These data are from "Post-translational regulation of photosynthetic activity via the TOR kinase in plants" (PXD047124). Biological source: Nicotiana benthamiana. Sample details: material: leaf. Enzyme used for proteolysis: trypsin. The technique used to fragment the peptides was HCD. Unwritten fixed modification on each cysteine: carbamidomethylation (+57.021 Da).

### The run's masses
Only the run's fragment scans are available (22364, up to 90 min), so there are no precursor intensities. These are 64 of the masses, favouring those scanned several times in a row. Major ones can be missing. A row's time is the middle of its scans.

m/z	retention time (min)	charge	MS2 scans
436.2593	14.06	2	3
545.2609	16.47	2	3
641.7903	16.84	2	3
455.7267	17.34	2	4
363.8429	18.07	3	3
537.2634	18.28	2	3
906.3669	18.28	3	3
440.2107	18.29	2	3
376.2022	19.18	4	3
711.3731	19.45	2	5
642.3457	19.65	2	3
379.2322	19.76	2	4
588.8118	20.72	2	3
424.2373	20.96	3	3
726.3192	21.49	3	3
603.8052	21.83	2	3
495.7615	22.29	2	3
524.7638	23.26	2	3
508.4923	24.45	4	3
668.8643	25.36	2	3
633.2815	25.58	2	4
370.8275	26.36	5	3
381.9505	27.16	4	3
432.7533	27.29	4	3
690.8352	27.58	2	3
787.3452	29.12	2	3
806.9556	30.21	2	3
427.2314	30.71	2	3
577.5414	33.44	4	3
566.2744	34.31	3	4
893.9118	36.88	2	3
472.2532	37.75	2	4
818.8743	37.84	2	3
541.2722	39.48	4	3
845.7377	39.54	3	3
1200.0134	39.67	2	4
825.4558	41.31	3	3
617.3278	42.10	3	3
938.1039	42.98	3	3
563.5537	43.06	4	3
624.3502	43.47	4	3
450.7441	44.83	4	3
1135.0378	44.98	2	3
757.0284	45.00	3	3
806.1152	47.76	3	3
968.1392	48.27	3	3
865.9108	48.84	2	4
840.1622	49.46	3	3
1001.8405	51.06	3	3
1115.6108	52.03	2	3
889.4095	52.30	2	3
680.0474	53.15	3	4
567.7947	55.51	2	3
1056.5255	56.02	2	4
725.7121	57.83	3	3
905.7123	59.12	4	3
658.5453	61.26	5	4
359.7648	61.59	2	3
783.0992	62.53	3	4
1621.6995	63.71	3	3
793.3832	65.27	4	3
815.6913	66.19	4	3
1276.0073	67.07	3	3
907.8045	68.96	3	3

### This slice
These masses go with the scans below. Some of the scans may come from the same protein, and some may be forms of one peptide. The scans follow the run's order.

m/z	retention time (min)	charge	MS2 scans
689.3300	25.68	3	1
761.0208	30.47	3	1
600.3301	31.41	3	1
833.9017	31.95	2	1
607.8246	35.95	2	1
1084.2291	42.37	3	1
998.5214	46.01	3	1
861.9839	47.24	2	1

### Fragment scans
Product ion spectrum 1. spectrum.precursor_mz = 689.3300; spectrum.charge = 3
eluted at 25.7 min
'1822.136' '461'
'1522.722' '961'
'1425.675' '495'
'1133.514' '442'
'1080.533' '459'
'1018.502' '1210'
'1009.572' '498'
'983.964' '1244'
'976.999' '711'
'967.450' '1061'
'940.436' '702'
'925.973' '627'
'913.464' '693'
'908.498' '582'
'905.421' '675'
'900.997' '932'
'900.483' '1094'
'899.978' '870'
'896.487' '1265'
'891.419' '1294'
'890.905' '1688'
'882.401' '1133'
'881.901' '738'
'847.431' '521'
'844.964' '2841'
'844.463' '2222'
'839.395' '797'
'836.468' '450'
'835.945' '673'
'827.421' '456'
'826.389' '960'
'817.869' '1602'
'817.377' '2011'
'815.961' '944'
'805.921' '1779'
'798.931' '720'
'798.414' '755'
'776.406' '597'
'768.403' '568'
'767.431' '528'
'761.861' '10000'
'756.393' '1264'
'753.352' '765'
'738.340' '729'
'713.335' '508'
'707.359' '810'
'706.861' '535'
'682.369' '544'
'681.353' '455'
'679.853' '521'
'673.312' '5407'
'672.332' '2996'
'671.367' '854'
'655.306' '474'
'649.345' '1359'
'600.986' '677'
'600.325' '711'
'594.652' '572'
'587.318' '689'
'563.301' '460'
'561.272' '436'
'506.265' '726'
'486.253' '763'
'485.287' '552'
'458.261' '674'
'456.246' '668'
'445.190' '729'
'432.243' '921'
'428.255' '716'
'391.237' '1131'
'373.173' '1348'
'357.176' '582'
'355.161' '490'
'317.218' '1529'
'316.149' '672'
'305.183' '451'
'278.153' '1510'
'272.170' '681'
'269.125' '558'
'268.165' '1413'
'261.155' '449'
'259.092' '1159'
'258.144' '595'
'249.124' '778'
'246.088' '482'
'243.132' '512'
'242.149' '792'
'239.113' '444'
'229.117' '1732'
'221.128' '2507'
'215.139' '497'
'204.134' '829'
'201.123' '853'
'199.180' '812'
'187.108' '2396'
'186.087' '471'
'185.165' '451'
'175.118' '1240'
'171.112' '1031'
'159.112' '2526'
Proposed peptide: VSVEEPGNENDKYVDIMK
Assignment confidence: likely
Alternative assignments: VSVEEPGNENDKYVDLMK (long shot)
Leucine and isoleucine cannot be told apart here.
Interpreted peaks (top candidate): a_2 (159.112); b_2 (187.108); b_3-18 (268.165); int. PGN (269.125); y_2 (278.153); int. SVE (316.149); y_3 (391.237); int. SVEE (445.190); y_4 (506.265); y_5-18 (587.318); y_12^2+ (713.335); y_13-17^2+ (753.352); y_13^2+ (761.861); y_6 (768.403); y_14-18^2+ (817.377); y_14-17^2+ (817.869); y_14^2+ (826.389); y_15-18^2+ (881.901); y_15-17^2+ (882.401); y_15^2+ (890.905); y_7 (896.487); y_16^2+ (940.436); y_17^2+ (983.964); y_12 (1425.675); y_13 (1522.722)

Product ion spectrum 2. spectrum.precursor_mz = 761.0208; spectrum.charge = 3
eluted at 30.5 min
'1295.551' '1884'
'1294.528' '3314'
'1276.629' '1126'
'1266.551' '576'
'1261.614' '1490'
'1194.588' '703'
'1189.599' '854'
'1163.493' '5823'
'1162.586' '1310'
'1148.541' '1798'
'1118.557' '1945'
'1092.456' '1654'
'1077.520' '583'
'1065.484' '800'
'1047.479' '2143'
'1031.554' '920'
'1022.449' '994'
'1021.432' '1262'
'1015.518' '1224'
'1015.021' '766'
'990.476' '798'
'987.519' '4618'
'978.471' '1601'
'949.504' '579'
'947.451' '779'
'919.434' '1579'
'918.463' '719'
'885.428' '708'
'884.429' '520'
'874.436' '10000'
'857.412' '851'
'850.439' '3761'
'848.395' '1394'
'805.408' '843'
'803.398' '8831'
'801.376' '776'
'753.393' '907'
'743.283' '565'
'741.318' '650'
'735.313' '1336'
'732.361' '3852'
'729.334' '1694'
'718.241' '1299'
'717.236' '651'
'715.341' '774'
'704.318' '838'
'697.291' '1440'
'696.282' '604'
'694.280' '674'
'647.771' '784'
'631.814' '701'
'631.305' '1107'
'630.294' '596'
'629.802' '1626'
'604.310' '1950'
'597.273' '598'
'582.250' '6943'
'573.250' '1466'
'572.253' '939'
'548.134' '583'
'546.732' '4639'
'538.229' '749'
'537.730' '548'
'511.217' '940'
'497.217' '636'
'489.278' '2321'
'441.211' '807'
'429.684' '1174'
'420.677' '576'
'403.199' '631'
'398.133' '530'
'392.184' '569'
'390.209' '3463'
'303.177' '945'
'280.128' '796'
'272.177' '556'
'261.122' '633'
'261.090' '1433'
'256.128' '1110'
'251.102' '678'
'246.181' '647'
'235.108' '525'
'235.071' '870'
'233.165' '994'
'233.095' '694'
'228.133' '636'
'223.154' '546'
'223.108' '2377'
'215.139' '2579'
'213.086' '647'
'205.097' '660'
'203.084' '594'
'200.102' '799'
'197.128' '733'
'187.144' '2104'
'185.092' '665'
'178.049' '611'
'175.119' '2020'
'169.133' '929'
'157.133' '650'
Proposed peptide: ADRDESSPYAAMLAAQDVSQR
Assignment confidence: near certain
Interpreted peaks: y_1 (175.119); int. SP (185.092); int. AQ (200.102); int. AM (203.084); int. YA (235.108); int. PY (261.122); y_2 (303.177); y_3 (390.209); int. PYAA (403.199); b_8-18^2+ (420.677); b_8^2+ (429.684); y_4 (489.278); b_9^2+ (511.217); b_10-18^2+ (537.730); b_10^2+ (546.732); b_11-18^2+ (573.250); b_11^2+ (582.250); y_5 (604.310); b_12^2+ (647.771); b_13^2+ (704.318); y_6-17 (715.341); y_6 (732.361); y_7 (803.398); y_8-17 (857.412); y_8 (874.436); y_9 (987.519); b_10 (1092.456); y_10 (1118.557); b_11 (1163.493); y_11 (1189.599); b_12 (1294.528)

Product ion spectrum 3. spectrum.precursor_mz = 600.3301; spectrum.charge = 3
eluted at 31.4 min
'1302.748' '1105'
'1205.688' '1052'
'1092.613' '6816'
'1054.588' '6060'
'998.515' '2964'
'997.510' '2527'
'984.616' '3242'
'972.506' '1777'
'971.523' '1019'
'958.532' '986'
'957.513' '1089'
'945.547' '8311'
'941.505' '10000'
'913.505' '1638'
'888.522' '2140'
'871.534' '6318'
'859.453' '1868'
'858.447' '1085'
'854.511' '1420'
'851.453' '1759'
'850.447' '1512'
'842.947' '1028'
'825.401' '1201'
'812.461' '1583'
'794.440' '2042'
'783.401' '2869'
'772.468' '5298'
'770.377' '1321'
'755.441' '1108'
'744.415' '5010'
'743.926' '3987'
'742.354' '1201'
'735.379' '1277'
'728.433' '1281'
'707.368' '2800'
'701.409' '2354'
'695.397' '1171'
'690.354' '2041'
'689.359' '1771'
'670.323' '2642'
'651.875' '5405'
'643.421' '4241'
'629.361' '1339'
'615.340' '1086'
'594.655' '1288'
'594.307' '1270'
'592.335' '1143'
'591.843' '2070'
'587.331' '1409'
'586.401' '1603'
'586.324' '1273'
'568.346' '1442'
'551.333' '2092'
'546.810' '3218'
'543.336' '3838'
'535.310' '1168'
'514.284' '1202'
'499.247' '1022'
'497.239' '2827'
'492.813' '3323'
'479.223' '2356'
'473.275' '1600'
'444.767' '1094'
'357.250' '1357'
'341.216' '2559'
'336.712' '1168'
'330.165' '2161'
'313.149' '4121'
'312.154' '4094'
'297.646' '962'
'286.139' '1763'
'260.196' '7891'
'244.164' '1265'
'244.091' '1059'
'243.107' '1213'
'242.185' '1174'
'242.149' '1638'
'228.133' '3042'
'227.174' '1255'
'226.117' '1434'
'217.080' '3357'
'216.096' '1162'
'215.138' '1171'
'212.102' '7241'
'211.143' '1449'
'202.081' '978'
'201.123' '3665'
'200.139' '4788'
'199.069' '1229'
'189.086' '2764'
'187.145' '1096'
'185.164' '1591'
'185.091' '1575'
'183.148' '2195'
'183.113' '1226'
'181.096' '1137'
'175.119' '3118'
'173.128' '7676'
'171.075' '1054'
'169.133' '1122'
Proposed peptide: PNTPSPIFGGSTGGLLRK
Assignment confidence: near certain
Interpreted peaks: y_3-17^2+ (200.139); int. GGS (202.081); b_2 (212.102); int. TGG (216.096); int. GGL (228.133); int. TPS (286.139); b_3 (313.149); int. GGLL (341.216); y_9^2+ (444.767); y_10^2+ (473.275); b_5-18 (479.223); b_5 (497.239); y_11^2+ (546.810); y_5 (586.401); p-17^3+ (594.655); y_6 (643.421); y_13^2+ (651.875); b_7-18 (689.359); y_14^2+ (695.397); b_7 (707.368); y_15^2+ (743.926); y_16^2+ (794.440); y_17-17^2+ (842.947); y_17^2+ (851.453); y_9 (888.522); y_10 (945.547); y_11 (1092.613); y_12 (1205.688); y_13 (1302.748)

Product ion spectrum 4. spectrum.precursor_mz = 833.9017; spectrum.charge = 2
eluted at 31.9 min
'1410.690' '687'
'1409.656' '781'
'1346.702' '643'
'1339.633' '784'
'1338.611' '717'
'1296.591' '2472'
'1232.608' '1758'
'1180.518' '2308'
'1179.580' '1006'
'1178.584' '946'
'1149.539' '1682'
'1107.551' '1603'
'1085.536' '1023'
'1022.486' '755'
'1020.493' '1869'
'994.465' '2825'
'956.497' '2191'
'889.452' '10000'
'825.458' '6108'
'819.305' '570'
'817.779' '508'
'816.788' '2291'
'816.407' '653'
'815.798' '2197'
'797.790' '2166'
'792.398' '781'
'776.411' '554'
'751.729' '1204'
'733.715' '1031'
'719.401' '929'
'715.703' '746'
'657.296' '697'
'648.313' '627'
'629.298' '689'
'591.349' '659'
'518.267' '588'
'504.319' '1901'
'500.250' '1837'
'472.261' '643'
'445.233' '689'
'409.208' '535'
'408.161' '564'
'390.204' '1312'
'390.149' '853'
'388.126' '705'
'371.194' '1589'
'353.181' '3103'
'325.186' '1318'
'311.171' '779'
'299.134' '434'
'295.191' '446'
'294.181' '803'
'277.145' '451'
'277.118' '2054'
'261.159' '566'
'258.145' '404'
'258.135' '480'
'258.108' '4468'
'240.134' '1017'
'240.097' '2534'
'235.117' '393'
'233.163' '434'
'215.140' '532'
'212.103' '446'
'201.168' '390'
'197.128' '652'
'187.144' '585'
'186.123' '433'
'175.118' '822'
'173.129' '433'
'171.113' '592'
Proposed peptide: EQIFEMPTGGAAIM(ox)R
Assignment confidence: likely
Interpreted peaks: y_1 (175.118); b_2-18 (240.097); b_2 (258.108); b_3-18 (353.181); b_3 (371.194); int. FEM-18 (390.149); int. IFE (390.204); int. FEM (408.161); y_9^2+ (445.233); b_4-18 (500.250); b_4 (518.267); b_5-18 (629.298); y_8 (792.398); y_9-64 (825.458); y_9 (889.452); y_10-64 (956.497); y_10 (1020.493); y_11-64 (1085.536); y_11 (1149.539); y_12-64 (1232.608); y_12 (1296.591)

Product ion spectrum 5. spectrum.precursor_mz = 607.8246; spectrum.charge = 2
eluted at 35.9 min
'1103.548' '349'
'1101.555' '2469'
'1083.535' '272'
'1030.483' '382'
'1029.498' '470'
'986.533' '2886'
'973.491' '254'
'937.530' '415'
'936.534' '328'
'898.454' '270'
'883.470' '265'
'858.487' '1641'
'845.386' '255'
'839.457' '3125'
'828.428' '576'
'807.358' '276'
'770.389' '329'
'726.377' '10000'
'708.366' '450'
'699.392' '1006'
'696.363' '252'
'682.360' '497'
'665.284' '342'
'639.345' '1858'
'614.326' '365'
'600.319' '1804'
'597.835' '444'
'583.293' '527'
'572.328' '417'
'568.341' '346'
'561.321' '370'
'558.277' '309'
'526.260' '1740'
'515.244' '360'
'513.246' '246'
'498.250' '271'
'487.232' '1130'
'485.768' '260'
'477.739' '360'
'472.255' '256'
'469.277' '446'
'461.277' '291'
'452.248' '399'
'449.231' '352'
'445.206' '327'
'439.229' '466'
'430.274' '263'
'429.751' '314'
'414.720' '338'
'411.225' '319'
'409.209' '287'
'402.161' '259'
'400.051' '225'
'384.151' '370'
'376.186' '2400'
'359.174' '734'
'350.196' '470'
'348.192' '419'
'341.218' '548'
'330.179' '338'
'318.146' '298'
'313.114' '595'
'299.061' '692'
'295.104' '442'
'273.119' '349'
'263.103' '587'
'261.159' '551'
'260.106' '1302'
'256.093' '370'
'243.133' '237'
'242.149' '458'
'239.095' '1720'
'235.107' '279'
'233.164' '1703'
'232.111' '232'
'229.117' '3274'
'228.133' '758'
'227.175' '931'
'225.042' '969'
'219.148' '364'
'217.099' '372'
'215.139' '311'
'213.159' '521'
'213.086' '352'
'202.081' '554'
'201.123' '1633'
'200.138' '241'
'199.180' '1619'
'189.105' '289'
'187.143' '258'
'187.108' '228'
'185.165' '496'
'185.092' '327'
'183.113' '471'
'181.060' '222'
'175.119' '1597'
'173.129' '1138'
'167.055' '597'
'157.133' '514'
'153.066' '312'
Proposed peptide: IDFISLSYTR
Assignment confidence: near certain
Interpreted peaks: y_1 (175.119); a_2 (201.123); b_2 (229.117); int. FI-28 (233.164); int. DF-28 (235.107); int. FI (261.159); int. DF (263.103); a_3 (348.192); b_3 (376.186); y_7-18^2+ (411.225); y_3 (439.229); int. FISL (461.277); y_4 (526.260); y_5 (639.345); y_6-18 (708.366); y_6 (726.377); y_7 (839.457); y_8 (986.533); y_9-18 (1083.535); y_9 (1101.555)

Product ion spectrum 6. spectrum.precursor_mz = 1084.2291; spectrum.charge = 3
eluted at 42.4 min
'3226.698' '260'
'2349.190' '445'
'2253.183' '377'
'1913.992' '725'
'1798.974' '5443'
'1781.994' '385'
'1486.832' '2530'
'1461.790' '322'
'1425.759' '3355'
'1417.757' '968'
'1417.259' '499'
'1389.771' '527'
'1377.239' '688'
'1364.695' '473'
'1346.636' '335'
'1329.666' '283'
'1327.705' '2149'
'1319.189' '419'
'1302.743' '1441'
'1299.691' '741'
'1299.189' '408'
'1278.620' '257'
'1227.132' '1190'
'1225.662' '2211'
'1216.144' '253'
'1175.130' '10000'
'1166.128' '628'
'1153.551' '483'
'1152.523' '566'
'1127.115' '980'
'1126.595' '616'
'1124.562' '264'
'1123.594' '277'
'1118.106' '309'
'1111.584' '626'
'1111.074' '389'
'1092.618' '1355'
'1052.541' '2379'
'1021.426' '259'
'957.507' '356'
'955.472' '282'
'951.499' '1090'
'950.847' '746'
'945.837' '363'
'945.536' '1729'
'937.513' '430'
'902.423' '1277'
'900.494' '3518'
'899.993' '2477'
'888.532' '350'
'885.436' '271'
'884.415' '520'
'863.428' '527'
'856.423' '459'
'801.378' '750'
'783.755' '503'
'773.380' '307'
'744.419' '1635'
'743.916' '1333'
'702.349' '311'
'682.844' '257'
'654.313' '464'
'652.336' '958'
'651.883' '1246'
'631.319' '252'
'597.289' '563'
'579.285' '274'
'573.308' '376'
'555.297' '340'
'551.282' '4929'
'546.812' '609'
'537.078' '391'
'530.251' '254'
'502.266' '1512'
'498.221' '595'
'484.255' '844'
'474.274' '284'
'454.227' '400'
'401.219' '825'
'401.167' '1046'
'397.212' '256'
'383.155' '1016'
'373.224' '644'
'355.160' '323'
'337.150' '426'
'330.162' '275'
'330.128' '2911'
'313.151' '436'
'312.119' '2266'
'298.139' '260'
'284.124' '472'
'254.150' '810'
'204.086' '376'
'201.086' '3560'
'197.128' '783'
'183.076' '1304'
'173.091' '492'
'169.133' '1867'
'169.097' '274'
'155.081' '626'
Compared with scan 3, the neutral mass is about 1451.70 Da heavier. The peaks in common include scan 3's y_9, y_10, y_11, y_11^2+, y_13, y_13^2+ and y_15^2+.
Proposed peptide: EAEAPVGFTPPQLDPNTPSPIFGGSTGGLLRK
Assignment confidence: near certain
Interpreted peaks: int. AP (169.097); int. PV-28 (169.133); a_2 (173.091); b_2-18 (183.076); int. PV (197.128); b_2 (201.086); int. PVG (254.150); int. EAP (298.139); b_3-18 (312.119); int. PNT (313.151); b_3 (330.128); b_4-18 (383.155); b_4 (401.167); int. PVGF (401.219); int. PQLD (454.227); b_5 (498.221); int. PVGFT (502.266); y_11^2+ (546.812); int. PPQLD (551.282); b_6-18 (579.285); b_6 (597.289); y_13^2+ (651.883); b_7 (654.313); y_15^2+ (743.916); y_15^2+ isotope (744.419); a_8 (773.380); b_8 (801.378); b_9-18 (884.415); y_9 (888.532); y_18^2+ (899.993); y_18^2+ isotope (900.494); b_9 (902.423); y_10 (945.536); y_19^2+ (957.507); y_11 (1092.618); y_22-17^2+ (1118.106); y_22^2+ (1126.595); y_23-18^2+ (1166.128); y_23^2+ (1175.130); y_24^2+ (1225.662); y_25^2+ (1299.189); y_25^2+ isotope (1299.691); y_13 (1302.743); y_26-17^2+ (1319.189); y_26^2+ (1327.705); y_27^2+ (1377.239); y_14 (1389.771); y_28-17^2+ (1417.259); y_28-17^2+ isotope (1417.757); y_28^2+ (1425.759); y_15 (1486.832); y_18 (1798.974); y_19 (1913.992)

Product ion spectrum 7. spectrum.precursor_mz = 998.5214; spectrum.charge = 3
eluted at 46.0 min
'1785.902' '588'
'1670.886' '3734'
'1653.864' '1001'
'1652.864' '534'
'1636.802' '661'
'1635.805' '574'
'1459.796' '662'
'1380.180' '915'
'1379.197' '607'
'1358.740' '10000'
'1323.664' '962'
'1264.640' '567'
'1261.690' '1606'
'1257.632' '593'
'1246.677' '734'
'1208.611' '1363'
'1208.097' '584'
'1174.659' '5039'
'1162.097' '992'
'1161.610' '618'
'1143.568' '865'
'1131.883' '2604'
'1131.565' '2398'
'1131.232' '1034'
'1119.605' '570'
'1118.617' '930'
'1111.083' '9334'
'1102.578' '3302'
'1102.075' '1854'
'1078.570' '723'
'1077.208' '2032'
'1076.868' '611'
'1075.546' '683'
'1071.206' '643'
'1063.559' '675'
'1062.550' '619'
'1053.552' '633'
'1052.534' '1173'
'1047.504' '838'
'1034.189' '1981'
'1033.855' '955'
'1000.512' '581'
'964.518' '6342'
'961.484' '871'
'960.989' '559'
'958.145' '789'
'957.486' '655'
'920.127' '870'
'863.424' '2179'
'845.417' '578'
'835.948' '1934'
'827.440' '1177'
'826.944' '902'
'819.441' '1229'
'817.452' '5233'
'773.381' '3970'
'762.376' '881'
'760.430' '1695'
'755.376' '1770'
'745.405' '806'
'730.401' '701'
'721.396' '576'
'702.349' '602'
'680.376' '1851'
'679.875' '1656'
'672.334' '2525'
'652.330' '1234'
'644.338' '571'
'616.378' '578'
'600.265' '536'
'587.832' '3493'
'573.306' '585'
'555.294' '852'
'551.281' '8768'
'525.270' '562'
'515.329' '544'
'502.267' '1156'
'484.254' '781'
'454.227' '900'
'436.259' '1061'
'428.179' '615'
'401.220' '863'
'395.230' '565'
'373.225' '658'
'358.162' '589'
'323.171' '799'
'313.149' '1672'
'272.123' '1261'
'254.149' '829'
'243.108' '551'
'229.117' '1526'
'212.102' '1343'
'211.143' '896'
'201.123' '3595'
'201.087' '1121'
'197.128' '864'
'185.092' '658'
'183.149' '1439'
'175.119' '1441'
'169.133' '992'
Proposed peptide: AEAPVGFTPPQLDPNTPSPIFGGSTGGLLR
Assignment confidence: near certain
Interpreted peaks: int. PV-28 (169.133); y_1 (175.119); int. PI-28 (183.149); int. PS (185.092); int. PV (197.128); b_2 (201.087); int. LD-28 (201.123); int. PI (211.143); int. PN (212.102); int. LD (229.117); int. PVG (254.149); b_3 (272.123); int. PNT (313.149); int. PPQ (323.171); int. PSPI (395.230); int. PVGF (401.220); int. DPNT (428.179); int. PPQL (436.259); int. PQLD (454.227); int. PVGFT (502.267); y_5 (515.329); b_6 (525.270); int. PPQLD (551.281); y_12^2+ (587.832); y_6 (616.378); a_7 (644.338); b_7 (672.334); y_14^2+ (679.875); y_14^2+ isotope (680.376); y_15-18^2+ (721.396); y_15^2+ (730.401); b_8-18 (755.376); y_8 (760.430); b_8 (773.381); y_9 (817.452); y_17-18^2+ (826.944); y_17-17^2+ (827.440); y_17^2+ (835.948); y_10 (964.518); y_21-18^2+ (1053.552); y_21^2+ (1062.550); y_22-18^2+ (1102.075); y_22-17^2+ (1102.578); y_22^2+ (1111.083); y_23^2+ (1161.610); y_12 (1174.659); y_13 (1261.690); b_13 (1323.664); y_14 (1358.740); y_15 (1459.796); b_16 (1635.805); b_16 isotope (1636.802); y_17-18 (1652.864); y_17-17 (1653.864); y_17 (1670.886); y_18 (1785.902)

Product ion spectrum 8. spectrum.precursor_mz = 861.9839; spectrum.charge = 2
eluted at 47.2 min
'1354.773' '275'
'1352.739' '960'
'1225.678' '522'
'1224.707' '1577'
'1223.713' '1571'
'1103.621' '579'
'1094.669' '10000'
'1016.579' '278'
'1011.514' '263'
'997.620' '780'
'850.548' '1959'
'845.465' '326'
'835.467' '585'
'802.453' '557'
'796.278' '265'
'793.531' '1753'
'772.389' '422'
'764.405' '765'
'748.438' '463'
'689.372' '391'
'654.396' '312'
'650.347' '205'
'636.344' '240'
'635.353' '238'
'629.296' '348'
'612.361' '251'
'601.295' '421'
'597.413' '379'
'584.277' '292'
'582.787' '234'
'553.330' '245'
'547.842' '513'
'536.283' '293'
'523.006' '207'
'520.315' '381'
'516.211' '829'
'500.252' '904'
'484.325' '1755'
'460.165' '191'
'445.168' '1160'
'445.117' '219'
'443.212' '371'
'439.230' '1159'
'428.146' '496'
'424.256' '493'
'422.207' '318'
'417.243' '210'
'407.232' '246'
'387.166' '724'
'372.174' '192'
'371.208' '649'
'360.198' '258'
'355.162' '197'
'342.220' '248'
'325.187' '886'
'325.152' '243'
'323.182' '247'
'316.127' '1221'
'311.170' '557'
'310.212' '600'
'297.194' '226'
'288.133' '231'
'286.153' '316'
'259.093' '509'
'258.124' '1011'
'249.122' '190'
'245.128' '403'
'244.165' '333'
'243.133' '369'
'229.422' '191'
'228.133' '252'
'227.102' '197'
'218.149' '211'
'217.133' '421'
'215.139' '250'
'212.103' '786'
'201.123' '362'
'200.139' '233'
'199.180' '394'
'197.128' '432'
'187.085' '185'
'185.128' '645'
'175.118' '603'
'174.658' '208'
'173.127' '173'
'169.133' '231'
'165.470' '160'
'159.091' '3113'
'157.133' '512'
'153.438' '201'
Proposed peptide: IAWEEPFGPVLPVIR
Assignment confidence: near certain
Interpreted peaks: a_2 (157.133); immonium W (159.091); int. PV-28 (169.133); y_1 (175.118); b_2 (185.128); int. PV (197.128); int. PF-28 (217.133); int. EP (227.102); int. PF (245.128); int. AW (258.124); int. EE (259.093); int. WE-28 (288.133); int. PVL (310.212); int. WE (316.127); b_3 (371.208); int. AWE (387.166); y_4 (484.325); b_4 (500.252); int. AWEE (516.211); y_10^2+ (547.842); y_5 (597.413); a_5 (601.295); y_11^2+ (612.361); b_5 (629.296); y_7 (793.531); y_8 (850.548); y_9 (997.620); y_10 (1094.669); y_11 (1223.713); y_11 isotope (1224.707); y_12 (1352.739)

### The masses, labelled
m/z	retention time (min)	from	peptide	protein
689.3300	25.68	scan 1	VSVEEPGNENDKYVDIMK (I or L uncertain)	Uncharacterized protein LOC104222647 (A0A1U7WC08)
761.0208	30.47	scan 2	ADRDESSPYAAMLAAQDVSQR	40S ribosomal protein S14-2 (A0A1U7X6S8)
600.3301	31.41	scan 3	PNTPSPIFGGSTGGLLRK	psaD
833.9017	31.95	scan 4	EQIFEMPTGGAAIM(ox)R (uncertain)	psaD, if the peptide is right
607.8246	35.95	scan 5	IDFISLSYTR	Pyruvate kinase (A0A1U7VR12)
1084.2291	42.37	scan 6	EAEAPVGFTPPQLDPNTPSPIFGGSTGGLLRK	psaD
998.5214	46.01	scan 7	AEAPVGFTPPQLDPNTPSPIFGGSTGGLLR	psaD
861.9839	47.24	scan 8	IAWEEPFGPVLPVIR	NADP-dependent glyceraldehyde-3-phosphate dehydrogenase (A0A1U7Y831)

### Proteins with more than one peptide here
- Scans 3, 6 and 7: 3 peptides of Photosystem I reaction center subunit II, chloroplastic (psaD, P29302, Nicotiana sylvestris). These scans cover residues 56-87 of its 204 residues. Scan 4 may belong here too.